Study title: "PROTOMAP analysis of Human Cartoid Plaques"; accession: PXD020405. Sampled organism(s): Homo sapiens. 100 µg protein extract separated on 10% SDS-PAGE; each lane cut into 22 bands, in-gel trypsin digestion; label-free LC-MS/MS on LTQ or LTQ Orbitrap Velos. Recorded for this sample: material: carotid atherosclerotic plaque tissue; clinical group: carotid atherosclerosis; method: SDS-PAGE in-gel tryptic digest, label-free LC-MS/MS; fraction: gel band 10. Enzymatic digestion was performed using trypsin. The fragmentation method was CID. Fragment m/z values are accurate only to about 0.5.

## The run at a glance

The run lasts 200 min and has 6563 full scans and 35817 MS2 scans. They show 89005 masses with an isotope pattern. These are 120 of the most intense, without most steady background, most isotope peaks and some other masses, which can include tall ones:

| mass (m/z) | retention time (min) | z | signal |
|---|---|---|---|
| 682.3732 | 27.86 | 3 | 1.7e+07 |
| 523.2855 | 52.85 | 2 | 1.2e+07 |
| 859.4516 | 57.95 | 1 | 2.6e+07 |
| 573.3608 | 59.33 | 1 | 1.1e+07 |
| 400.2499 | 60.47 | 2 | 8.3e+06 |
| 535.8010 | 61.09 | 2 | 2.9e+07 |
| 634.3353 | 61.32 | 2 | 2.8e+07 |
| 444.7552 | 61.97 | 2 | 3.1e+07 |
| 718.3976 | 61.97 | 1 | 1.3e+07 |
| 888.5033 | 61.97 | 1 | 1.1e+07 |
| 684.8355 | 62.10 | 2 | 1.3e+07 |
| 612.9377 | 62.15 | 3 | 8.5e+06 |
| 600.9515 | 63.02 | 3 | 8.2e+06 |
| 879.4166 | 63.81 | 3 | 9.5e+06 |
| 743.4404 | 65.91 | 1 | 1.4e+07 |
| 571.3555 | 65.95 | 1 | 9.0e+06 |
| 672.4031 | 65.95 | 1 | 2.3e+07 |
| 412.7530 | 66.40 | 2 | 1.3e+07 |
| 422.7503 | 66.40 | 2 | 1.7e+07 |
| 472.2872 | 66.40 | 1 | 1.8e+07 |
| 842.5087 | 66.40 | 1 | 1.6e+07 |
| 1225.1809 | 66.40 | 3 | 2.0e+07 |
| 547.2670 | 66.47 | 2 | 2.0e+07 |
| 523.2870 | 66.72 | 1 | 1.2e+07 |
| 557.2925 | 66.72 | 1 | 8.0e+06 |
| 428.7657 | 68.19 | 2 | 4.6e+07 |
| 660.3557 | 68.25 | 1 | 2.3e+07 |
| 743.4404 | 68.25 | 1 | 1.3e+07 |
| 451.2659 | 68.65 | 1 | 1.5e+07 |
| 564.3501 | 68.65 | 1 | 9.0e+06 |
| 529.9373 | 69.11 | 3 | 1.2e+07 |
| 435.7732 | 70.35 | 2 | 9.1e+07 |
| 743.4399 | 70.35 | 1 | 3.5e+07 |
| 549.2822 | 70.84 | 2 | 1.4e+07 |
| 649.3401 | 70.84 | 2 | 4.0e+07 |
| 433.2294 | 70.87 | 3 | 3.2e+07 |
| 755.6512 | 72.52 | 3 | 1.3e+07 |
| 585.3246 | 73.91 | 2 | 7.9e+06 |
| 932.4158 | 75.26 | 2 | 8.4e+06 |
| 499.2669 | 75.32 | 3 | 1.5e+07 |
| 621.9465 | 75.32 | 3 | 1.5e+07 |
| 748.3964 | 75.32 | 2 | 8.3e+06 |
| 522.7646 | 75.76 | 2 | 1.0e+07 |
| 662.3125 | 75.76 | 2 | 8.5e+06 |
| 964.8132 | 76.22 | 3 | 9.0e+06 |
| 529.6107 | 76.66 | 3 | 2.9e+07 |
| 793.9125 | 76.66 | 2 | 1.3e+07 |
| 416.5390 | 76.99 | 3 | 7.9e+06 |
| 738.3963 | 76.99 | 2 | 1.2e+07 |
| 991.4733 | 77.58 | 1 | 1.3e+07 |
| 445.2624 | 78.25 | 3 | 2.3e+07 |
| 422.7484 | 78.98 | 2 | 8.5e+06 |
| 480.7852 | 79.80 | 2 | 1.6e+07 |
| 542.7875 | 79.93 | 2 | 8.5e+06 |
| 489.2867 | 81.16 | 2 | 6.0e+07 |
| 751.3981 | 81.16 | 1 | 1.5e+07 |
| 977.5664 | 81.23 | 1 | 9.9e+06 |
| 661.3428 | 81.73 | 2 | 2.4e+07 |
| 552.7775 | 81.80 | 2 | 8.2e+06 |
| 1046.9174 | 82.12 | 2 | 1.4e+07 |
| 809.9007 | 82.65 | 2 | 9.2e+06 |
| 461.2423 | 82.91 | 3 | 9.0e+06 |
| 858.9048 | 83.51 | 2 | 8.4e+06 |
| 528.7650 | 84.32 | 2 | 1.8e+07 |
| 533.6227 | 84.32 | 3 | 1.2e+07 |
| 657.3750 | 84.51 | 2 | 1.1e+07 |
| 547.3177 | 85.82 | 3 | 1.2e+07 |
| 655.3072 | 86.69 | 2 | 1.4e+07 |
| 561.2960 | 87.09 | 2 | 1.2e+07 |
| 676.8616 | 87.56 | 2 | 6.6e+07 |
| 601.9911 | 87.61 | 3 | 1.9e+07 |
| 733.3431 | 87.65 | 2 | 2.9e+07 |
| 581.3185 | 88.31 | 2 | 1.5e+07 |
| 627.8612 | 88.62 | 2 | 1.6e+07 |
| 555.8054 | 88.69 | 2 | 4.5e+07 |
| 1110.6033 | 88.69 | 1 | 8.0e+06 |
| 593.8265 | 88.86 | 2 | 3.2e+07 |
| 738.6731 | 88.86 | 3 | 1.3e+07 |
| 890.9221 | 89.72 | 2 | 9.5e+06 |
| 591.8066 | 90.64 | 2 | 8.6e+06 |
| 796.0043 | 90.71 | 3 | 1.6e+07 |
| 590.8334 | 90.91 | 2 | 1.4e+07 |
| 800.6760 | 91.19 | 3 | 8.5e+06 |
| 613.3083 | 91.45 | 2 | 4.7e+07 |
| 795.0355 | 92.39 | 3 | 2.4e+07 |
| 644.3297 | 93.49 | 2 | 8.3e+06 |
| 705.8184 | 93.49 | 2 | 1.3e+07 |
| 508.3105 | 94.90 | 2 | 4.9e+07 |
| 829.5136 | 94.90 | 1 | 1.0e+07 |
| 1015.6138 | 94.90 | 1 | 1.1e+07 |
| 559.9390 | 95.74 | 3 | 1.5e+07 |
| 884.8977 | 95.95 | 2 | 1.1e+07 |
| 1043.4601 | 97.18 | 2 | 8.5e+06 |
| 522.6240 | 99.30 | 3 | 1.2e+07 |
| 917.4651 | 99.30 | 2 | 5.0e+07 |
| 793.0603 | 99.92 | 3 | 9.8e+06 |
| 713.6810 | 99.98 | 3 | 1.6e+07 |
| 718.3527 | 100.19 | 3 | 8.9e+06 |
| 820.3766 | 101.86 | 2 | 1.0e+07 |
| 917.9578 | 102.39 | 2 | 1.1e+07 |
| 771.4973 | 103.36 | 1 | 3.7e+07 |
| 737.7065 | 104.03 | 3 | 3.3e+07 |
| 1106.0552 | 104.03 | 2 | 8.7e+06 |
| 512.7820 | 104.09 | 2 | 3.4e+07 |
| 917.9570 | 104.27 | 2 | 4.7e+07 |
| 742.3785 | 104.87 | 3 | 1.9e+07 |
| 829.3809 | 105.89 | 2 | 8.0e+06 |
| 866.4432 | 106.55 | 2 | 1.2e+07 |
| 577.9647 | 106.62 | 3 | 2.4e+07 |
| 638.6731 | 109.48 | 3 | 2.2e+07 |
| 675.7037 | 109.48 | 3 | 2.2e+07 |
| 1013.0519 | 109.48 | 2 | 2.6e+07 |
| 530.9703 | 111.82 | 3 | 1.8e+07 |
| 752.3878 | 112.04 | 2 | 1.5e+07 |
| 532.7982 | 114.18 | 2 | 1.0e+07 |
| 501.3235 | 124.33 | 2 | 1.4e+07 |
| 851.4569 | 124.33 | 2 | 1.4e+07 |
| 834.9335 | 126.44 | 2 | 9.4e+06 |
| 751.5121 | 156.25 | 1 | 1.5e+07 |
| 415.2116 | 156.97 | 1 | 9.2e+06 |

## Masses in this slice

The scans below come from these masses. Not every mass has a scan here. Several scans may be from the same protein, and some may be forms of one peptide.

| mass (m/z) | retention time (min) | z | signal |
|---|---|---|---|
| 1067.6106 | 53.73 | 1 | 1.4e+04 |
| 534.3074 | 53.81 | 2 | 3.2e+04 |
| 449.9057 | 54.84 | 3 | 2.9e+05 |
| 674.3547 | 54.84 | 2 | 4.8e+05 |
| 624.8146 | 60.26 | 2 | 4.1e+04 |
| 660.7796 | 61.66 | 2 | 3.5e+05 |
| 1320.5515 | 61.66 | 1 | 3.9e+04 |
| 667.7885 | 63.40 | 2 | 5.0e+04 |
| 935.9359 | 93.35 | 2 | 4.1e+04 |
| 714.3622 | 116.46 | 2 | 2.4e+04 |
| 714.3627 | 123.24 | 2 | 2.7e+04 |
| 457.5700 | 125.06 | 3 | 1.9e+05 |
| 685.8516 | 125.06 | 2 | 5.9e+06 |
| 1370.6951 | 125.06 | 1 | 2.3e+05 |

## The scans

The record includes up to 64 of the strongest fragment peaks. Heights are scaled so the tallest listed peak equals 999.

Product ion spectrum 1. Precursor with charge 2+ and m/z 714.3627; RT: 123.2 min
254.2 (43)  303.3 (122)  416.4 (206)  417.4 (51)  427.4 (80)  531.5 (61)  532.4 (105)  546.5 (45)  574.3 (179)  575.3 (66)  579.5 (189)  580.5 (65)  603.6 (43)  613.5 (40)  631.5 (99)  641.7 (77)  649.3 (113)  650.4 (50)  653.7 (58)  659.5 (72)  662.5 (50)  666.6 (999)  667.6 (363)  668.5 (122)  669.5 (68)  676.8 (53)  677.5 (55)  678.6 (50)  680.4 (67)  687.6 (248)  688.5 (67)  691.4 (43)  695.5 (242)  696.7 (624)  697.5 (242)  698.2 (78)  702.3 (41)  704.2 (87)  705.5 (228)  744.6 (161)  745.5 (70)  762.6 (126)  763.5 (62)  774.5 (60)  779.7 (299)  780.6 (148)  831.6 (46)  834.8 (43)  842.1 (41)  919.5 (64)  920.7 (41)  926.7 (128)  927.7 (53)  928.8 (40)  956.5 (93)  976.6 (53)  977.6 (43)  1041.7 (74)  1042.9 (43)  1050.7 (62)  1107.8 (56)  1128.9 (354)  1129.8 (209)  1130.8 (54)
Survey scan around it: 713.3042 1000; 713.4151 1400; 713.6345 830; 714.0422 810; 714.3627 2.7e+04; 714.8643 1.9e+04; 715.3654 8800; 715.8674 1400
Candidates, best first:
* E[Carbamidomethyl]LSDFISYLQR: 45%
* [Carbamidomethyl]-ELSDFISYLQR: 25%
Positional isomers that this scan does not fully resolve.
Protein: Protein disulfide-isomerase A3 (PDIA3, P30101), if the peptide is right
Peak identities, assuming the first: 303.3 y2 | 416.4 y3 | 417.4 y3 isotope | 579.5 y4 | 580.5 y4 isotope | 631.5 b5-H2O | 649.3 b5 | 650.4 b5 isotope | 666.6 y5 | 667.6 y5 isotope | 705.5 precursor-H2O 2+ | 744.6 b6-H2O | 745.5 b6-H2O isotope | 762.6 b6 | 763.5 b6 isotope | 779.7 y6 | 780.6 y6 isotope | 831.6 b7-H2O | 926.7 y7 | 927.7 y7 isotope | 1041.7 y8 | 1042.9 y8 isotope | 1107.8 b9-H2O | 1128.9 y9 | 1129.8 y9 isotope

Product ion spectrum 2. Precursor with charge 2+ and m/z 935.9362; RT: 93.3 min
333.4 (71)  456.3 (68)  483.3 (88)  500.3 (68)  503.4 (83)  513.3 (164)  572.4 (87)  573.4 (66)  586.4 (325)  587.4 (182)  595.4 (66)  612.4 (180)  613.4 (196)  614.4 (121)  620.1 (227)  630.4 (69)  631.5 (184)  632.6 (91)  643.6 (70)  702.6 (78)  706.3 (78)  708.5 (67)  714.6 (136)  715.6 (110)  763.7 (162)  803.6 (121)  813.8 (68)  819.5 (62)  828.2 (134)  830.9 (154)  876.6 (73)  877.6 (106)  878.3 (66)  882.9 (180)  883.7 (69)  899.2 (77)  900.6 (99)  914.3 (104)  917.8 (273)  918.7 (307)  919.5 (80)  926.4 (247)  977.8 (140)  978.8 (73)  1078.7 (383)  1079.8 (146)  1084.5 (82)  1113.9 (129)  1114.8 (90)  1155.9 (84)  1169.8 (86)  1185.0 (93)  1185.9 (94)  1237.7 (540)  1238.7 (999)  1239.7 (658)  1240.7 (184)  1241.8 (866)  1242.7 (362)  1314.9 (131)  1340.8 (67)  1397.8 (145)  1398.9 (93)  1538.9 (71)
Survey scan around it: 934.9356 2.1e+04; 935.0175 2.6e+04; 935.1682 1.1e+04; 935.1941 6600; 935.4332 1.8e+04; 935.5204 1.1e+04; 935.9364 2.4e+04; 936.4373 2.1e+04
Candidates, best first:
* ESEQGVYTC[Propionamide]TAQGIWK: 90%
Protein: Complement C1r subcomponent (C1R, P00736)
Peak identities: 333.4 y2 | 456.3 b4-H2O | 503.4 y4 or a5 | 513.3 b5-H2O | 612.4 b6-H2O | 613.4 b6-NH3 | 630.4 b6 | 631.5 y5 | 632.6 y5 isotope | 702.6 y6 | 763.7 y13 2+ | 803.6 y7 | 828.2 y14 2+ | 876.6 b8-H2O | 877.6 b8-NH3 | 977.8 y8 | 978.8 y8 isotope | 1078.7 y9 | 1079.8 y9 isotope | 1240.7 b11 | 1241.8 y10 | 1242.7 y10 isotope | 1340.8 y11 | 1397.8 y12 | 1398.9 y12 isotope | 1538.9 b14

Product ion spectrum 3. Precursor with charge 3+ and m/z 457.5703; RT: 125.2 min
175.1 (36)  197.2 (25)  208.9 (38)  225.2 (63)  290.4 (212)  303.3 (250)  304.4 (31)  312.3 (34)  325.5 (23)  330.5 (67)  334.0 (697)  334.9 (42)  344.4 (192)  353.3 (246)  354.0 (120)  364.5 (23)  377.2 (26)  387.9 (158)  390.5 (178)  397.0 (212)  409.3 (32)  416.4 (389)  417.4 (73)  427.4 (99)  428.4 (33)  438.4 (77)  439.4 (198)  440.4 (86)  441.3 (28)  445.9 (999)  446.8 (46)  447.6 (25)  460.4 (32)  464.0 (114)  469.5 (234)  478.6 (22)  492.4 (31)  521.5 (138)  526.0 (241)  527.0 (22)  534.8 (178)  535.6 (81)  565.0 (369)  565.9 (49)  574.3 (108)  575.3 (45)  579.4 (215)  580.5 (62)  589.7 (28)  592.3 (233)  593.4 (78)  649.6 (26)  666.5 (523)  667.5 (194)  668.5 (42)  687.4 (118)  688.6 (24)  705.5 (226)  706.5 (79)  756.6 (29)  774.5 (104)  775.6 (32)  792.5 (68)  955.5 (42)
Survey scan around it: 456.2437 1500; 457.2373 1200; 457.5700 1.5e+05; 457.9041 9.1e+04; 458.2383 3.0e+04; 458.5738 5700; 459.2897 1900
Candidates, best first:
* ELSDFISYLQR: 99%
Protein: Protein disulfide-isomerase A3 (PDIA3, P30101)
Peak identities: 208.9 y3 2+ | 290.4 y4 2+ | 303.3 y2 | 312.3 b3-H2O | 334.0 y5 2+ | 344.4 b6-H2O 2+ | 353.3 b6 2+ | 387.9 b7-H2O 2+ | 390.5 y6 2+ | 397.0 b7 2+ | 416.4 y3 | 417.4 y3 isotope | 427.4 b4-H2O | 428.4 b4-H2O isotope | 464.0 y7 2+ | 469.5 b8-H2O 2+ | 521.5 y8 2+ | 526.0 b9-H2O 2+ | 534.8 b9 2+ | 565.0 y9 2+ | 579.4 y4 | 580.5 y4 isotope | 592.3 b5 | 593.4 b5 isotope | 666.5 y5 | 667.5 y5 isotope | 687.4 b6-H2O | 688.6 b6-H2O isotope | 705.5 b6 | 706.5 b6 isotope | 774.5 b7-H2O | 775.6 b7-H2O isotope | 792.5 b7 | 955.5 b8

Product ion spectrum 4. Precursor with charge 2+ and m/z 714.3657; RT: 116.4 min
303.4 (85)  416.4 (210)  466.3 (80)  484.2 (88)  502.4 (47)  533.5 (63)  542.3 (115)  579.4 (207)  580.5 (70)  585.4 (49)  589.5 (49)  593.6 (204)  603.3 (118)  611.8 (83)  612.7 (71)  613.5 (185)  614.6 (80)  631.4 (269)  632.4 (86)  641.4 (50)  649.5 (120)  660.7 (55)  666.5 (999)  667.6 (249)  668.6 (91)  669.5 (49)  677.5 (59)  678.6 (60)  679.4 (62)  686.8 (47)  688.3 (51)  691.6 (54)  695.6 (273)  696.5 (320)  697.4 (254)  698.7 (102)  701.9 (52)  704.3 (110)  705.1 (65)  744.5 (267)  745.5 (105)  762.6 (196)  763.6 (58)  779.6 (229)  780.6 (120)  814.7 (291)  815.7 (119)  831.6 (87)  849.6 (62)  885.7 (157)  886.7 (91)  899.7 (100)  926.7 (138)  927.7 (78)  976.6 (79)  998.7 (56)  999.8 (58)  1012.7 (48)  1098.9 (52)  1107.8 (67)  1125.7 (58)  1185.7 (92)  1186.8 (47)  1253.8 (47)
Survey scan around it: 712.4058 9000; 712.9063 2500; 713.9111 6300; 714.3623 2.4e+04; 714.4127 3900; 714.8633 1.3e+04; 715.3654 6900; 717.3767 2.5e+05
Against scan 3, the neutral mass is about 57.03 Da heavier. Shared peaks include that scan's y2, y3, y4 and y5. Shifted by that mass, divided by the ion's charge: that scan's b6 to 762.6, b7 to 849.6, b8 to 1012.7, y9 2+ to 593.6.
Candidates, best first:
* ELSD[Carbamidomethyl]FISYLQR: 80%
* [Carbamidomethyl]-ELSDFISYLQR: 5%
Positional isomers that this scan does not fully resolve.
Protein: Protein disulfide-isomerase A3 (PDIA3, P30101)
Peak identities, assuming the first: 303.4 y2 | 416.4 y3 | 502.4 b4 | 579.4 y4 | 580.5 y4 isotope | 593.6 y9 2+ | 631.4 b5-H2O | 632.4 b5-H2O isotope | 649.5 b5 or y5-NH3 | 666.5 y5 | 667.6 y5 isotope | 744.5 b6-H2O | 745.5 b6-H2O isotope | 762.6 b6 | 763.6 b6 isotope | 779.6 y6 | 780.6 y6 isotope | 831.6 b7-H2O | 849.6 b7 | 926.7 y7 | 927.7 y7 isotope | 1012.7 b8 | 1098.9 y8 | 1107.8 b9-H2O | 1125.7 b9 | 1185.7 y9 | 1186.8 y9 isotope | 1253.8 b10

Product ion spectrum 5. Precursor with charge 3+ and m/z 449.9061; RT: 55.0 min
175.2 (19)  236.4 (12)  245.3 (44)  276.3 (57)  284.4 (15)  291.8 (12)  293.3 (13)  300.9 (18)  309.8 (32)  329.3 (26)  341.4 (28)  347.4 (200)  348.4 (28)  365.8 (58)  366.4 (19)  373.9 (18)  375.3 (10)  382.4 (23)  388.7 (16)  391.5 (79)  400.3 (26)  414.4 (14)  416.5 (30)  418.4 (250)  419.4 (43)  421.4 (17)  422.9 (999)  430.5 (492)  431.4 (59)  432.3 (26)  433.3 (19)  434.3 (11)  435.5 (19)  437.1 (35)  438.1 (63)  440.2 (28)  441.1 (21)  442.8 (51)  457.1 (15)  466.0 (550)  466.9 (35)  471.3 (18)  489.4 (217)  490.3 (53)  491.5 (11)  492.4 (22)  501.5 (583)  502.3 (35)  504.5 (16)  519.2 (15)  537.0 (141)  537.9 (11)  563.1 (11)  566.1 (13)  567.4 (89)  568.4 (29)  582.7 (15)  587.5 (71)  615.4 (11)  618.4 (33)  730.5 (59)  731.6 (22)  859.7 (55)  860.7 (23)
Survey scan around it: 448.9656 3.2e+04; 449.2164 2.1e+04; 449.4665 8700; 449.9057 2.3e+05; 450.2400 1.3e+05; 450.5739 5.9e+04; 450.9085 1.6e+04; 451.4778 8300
Candidates, best first:
* RLAPEYEAAATR: 99%
Protein: Protein disulfide-isomerase A3 (PDIA3, P30101)
Peak identities: 245.3 y5 2+ | 276.3 y2 | 309.8 y6 2+ | 329.3 y3-H2O | 341.4 b3 | 347.4 y3 | 365.8 b6 2+ | 391.5 y7 2+ | 400.3 y4-H2O | 418.4 y4 | 419.4 y4 isotope | 430.5 b7 2+ | 466.0 b8 2+ | 489.4 y5 | 490.3 y5 isotope | 501.5 b9 2+ | 537.0 b10 2+ | 567.4 b5 | 568.4 b5 isotope | 618.4 y6 | 730.5 b6 | 731.6 b6 isotope | 859.7 b7 | 860.7 b7 isotope

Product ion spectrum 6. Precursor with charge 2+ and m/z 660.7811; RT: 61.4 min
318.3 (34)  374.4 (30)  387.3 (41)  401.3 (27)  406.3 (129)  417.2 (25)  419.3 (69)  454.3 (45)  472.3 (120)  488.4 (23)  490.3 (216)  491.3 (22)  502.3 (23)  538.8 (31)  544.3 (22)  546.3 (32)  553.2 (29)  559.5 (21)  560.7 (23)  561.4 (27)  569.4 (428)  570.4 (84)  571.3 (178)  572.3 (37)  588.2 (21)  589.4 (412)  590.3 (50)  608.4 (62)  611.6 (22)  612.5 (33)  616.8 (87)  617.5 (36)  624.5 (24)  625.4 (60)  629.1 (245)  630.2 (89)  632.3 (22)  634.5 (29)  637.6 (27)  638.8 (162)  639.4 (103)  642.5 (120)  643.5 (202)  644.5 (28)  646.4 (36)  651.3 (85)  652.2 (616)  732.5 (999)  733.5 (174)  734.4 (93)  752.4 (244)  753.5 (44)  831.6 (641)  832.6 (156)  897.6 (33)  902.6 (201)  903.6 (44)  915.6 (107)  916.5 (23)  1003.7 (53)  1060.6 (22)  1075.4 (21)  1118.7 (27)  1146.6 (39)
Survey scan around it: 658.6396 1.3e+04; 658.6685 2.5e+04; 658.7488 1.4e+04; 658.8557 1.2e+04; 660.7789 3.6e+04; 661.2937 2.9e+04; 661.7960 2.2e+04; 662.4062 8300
Candidates, best first:
* SDDTAVYYC[Carbamidomethyl]AR: 99%
Protein: Immunoglobulin heavy variable 1-18 (IGHV1-18, A0A0C4DH31) (or a close relative)
Peak identities: 318.3 b3 | 401.3 b4-H2O | 406.3 y3 | 419.3 b4 | 472.3 b5-H2O | 490.3 b5 | 491.3 b5 isotope | 561.4 a6 | 569.4 y4 | 570.4 y4 isotope | 571.3 b6-H2O | 572.3 b6-H2O isotope | 589.4 b6 | 590.3 b6 isotope | 652.2 precursor-H2O 2+ | 732.5 y5 | 733.5 y5 isotope | 752.4 b7 | 753.5 b7 isotope | 831.6 y6 | 832.6 y6 isotope | 902.6 y7 | 903.6 y7 isotope | 915.6 b8 | 916.5 b8 isotope | 1003.7 y8 | 1075.4 b9 | 1118.7 y9 | 1146.6 b10

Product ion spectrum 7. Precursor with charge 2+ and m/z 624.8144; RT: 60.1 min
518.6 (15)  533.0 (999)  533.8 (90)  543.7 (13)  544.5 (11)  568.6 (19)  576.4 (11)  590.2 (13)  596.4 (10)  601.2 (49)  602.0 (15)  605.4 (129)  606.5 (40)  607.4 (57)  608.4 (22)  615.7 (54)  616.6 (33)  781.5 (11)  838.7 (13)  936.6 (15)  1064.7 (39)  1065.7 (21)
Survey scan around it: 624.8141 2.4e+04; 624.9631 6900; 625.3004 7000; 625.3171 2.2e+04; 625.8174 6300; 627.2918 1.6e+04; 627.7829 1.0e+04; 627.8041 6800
Candidates, best first:
* LAPE[Carbamidomethyl]YEAAATR: 25%
* LAPEYE[Carbamidomethyl]AAATR: 5%
Positional isomers that this scan does not fully resolve.
Protein: Protein disulfide-isomerase A3 (PDIA3, P30101), if the peptide is right
Peak identities, assuming the first: 533.0 y9 2+ | 601.2 y6-NH3 | 615.7 precursor-H2O 2+ | 1064.7 y9 | 1065.7 y9 isotope

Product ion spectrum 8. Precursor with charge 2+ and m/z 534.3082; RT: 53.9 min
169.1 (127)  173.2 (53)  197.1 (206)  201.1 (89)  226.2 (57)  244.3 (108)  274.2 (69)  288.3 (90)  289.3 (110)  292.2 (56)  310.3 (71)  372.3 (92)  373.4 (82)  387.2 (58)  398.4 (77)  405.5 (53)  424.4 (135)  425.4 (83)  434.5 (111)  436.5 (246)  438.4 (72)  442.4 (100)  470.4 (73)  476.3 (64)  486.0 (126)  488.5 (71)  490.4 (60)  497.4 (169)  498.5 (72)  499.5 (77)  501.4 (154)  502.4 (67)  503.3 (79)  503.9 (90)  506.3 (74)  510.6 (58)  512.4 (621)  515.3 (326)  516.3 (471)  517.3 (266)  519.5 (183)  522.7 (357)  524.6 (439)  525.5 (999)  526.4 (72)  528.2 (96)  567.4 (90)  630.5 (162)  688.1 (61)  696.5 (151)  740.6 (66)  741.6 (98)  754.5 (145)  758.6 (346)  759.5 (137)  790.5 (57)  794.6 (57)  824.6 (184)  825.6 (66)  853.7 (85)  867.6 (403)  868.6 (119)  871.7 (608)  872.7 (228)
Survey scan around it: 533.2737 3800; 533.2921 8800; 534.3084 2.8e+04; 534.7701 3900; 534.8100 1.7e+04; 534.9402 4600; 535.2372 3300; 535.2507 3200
Candidates, best first:
* PVIQEEKPK: 99%
Protein: Protein disulfide-isomerase A3 (PDIA3, P30101)
Peak identities: 169.1 a2 | 197.1 b2 | 226.2 y2-H2O | 244.3 y2 | 292.2 b3-H2O | 310.3 b3 | 372.3 y3 | 436.5 y7 2+ | 438.4 b4 | 486.0 y8 2+ | 501.4 y4 | 502.4 y4 isotope | 525.5 precursor-H2O 2+ | 567.4 b5 | 630.5 y5 | 696.5 b6 | 740.6 y6-H2O | 758.6 y6 | 759.5 y6 isotope | 824.6 b7 | 825.6 b7 isotope | 853.7 y7-H2O | 871.7 y7 | 872.7 y7 isotope

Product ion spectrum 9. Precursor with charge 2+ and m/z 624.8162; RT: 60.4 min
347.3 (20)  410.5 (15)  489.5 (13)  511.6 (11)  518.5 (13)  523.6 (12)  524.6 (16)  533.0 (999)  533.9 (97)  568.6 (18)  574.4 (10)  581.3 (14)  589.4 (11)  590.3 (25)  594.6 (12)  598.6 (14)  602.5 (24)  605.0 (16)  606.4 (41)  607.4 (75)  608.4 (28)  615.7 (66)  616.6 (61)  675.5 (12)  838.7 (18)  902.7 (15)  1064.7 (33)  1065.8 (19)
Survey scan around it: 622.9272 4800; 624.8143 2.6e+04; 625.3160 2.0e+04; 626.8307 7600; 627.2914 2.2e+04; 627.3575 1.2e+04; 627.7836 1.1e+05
Candidates, best first:
* LAPEYE[Carbamidomethyl]AAATR: 90%
Protein: Protein disulfide-isomerase A3 (PDIA3, P30101)
Peak identities: 347.3 y3 | 533.0 y9 2+ | 574.4 b5 | 1064.7 y9 | 1065.8 y9 isotope

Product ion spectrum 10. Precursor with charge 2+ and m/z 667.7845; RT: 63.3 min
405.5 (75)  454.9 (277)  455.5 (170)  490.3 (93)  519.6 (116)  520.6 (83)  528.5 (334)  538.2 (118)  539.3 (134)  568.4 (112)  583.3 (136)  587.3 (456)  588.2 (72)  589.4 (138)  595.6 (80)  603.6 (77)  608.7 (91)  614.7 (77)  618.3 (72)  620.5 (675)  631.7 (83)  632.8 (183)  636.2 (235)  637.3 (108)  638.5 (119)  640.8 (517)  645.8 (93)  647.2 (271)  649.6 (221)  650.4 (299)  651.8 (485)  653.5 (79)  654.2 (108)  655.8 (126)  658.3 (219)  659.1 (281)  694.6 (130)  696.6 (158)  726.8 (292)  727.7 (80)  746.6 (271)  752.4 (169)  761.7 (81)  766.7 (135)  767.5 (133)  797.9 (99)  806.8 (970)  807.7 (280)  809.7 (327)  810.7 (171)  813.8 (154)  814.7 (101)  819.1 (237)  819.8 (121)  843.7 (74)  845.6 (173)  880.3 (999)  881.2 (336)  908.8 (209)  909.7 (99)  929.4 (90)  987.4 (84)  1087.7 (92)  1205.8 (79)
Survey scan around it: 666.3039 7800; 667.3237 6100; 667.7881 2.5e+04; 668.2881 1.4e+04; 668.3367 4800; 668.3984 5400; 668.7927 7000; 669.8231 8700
Candidates, best first: unassigned

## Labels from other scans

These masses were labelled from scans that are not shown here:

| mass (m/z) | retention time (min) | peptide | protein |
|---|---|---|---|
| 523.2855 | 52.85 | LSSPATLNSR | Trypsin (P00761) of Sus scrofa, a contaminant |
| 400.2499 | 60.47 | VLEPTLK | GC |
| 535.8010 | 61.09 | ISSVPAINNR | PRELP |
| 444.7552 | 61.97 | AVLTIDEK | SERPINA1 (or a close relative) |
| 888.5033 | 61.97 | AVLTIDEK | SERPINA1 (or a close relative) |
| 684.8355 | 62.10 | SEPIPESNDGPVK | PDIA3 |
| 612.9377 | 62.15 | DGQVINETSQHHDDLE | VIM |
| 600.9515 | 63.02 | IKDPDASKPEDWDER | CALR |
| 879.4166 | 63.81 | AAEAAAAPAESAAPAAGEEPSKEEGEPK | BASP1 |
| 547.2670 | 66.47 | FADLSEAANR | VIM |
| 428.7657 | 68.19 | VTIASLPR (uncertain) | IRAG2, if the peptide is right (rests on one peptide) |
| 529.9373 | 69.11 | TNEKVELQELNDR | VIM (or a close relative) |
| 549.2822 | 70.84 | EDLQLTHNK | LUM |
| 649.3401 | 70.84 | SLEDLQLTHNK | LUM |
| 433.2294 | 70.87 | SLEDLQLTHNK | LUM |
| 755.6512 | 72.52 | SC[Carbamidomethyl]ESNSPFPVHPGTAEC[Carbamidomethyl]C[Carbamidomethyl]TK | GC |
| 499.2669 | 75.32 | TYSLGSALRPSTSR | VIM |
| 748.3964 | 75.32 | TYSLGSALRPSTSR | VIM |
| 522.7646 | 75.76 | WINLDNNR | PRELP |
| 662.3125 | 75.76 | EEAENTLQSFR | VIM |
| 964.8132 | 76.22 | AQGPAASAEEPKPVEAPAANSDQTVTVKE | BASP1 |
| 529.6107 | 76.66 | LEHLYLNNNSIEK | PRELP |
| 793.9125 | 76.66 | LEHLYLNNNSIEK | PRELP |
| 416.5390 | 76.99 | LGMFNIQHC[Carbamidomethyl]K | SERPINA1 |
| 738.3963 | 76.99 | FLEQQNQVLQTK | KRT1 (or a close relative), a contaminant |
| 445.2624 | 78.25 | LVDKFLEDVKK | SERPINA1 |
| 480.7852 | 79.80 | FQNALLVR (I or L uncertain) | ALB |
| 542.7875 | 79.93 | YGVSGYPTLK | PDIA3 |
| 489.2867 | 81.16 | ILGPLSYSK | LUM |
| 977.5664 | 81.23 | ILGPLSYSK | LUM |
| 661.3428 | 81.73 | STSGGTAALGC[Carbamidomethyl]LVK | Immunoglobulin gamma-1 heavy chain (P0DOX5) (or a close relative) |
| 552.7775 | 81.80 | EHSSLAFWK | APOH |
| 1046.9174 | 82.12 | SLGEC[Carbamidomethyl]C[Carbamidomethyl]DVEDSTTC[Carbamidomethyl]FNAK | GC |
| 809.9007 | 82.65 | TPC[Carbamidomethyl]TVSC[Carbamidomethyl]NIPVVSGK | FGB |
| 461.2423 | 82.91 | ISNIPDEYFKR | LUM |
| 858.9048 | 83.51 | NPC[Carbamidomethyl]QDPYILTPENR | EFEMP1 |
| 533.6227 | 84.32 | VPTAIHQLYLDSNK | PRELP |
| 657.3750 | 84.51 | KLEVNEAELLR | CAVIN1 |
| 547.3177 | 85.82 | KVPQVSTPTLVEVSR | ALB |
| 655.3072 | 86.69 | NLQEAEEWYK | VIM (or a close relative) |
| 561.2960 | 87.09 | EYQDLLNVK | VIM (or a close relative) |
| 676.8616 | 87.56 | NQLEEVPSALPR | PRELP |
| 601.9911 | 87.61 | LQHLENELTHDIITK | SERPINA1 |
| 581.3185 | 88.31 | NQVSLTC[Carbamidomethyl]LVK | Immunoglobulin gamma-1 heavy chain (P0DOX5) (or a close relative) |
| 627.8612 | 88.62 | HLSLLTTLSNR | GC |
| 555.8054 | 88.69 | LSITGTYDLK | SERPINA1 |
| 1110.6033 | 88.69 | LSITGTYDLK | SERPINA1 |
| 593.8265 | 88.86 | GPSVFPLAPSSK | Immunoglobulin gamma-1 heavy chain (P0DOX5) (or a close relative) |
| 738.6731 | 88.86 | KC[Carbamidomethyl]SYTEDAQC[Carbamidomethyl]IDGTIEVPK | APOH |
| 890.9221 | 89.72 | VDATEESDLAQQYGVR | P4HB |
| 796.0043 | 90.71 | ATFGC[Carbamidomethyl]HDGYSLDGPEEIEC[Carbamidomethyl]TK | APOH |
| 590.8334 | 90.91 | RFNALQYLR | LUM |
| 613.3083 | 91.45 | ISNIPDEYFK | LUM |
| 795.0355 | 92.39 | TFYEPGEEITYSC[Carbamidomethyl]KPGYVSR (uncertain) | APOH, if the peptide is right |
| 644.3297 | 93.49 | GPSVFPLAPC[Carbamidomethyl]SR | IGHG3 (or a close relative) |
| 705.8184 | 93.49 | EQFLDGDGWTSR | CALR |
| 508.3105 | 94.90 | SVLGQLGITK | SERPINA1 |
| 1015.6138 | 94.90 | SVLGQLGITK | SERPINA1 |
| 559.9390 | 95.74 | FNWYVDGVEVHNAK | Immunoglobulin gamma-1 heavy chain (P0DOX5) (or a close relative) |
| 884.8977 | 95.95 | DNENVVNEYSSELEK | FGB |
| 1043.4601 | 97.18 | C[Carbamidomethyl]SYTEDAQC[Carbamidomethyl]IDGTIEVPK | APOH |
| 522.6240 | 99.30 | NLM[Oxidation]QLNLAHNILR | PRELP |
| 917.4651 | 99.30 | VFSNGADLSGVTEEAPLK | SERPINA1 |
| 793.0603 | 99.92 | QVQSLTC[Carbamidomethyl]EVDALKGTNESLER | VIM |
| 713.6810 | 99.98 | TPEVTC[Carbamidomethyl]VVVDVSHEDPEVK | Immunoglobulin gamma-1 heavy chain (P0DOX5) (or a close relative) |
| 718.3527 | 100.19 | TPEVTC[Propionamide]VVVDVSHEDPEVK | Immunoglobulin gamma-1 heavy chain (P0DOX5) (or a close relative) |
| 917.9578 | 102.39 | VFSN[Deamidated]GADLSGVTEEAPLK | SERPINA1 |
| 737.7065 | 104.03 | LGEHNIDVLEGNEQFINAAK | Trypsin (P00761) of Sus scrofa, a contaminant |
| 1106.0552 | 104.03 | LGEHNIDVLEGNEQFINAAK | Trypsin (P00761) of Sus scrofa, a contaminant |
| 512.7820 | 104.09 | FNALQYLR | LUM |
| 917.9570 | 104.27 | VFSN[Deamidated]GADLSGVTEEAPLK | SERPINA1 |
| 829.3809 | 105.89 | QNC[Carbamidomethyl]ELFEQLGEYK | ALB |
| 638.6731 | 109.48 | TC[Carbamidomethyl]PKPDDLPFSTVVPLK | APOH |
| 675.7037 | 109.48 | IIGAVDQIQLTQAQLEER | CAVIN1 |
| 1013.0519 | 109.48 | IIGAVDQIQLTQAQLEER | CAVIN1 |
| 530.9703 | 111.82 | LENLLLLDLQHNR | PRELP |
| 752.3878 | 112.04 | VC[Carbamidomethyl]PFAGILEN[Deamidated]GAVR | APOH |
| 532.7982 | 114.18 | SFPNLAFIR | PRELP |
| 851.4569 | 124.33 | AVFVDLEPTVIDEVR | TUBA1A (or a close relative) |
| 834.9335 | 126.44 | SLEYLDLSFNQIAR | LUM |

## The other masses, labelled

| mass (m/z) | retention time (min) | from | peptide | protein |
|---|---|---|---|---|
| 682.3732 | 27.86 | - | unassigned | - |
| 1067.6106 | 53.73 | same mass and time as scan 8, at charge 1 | PVIQEEKPK | PDIA3 |
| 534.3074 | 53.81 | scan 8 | PVIQEEKPK | PDIA3 |
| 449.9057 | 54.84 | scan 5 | RLAPEYEAAATR | PDIA3 |
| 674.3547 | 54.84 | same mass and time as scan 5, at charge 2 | RLAPEYEAAATR | PDIA3 |
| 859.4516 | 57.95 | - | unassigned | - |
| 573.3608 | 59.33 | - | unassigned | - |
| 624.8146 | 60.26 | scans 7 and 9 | LAPEYE[Carbamidomethyl]AAATR | PDIA3 |
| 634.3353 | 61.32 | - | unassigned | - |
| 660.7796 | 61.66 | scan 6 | SDDTAVYYC[Carbamidomethyl]AR | IGHV1-18 (or a close relative) |
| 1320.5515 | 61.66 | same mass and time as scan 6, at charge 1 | SDDTAVYYC[Carbamidomethyl]AR | IGHV1-18 (or a close relative) |
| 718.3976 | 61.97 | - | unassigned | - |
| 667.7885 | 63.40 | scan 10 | unassigned | - |
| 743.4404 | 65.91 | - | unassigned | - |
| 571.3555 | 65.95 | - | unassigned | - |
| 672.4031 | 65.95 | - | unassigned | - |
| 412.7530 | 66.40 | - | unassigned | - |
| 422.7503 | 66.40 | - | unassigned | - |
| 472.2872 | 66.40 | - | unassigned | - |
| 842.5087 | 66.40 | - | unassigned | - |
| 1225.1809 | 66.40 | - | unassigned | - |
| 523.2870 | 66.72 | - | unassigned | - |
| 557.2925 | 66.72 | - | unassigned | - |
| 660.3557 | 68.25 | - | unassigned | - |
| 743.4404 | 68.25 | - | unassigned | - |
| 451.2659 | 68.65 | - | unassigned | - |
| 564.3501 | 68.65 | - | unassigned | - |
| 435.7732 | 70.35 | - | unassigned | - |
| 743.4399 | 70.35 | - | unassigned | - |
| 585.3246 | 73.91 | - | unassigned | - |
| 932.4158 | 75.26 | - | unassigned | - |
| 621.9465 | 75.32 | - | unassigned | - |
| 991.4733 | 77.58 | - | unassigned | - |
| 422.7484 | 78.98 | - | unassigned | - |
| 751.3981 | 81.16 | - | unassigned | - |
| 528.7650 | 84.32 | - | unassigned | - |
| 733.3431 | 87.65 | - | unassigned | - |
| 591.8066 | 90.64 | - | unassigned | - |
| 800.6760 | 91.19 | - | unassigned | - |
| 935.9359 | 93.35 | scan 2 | ESEQGVYTC[Propionamide]TAQGIWK | C1R |
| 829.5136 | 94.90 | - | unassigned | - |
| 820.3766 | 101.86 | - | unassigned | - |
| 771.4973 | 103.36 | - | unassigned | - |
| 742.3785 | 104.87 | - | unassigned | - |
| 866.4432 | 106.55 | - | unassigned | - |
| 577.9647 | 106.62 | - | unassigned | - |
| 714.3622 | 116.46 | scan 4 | ELSD[Carbamidomethyl]FISYLQR (site uncertain) | PDIA3 |
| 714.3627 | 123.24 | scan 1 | E[Carbamidomethyl]LSDFISYLQR (only a guess) | PDIA3, if the peptide is right |
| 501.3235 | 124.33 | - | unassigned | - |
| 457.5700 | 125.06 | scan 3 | ELSDFISYLQR | PDIA3 |
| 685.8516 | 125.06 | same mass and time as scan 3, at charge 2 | ELSDFISYLQR | PDIA3 |
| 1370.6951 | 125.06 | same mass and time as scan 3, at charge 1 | ELSDFISYLQR | PDIA3 |
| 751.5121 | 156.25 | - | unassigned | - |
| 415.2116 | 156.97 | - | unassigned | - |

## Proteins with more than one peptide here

- Scans 3, 4, 5, 8 and 9: 4 peptides of Protein disulfide-isomerase A3 (PDIA3, P30101). These scans cover residues 62-73, 472-482 and 488-496 of its 505 residues. Scans 1 and 7 may belong here too.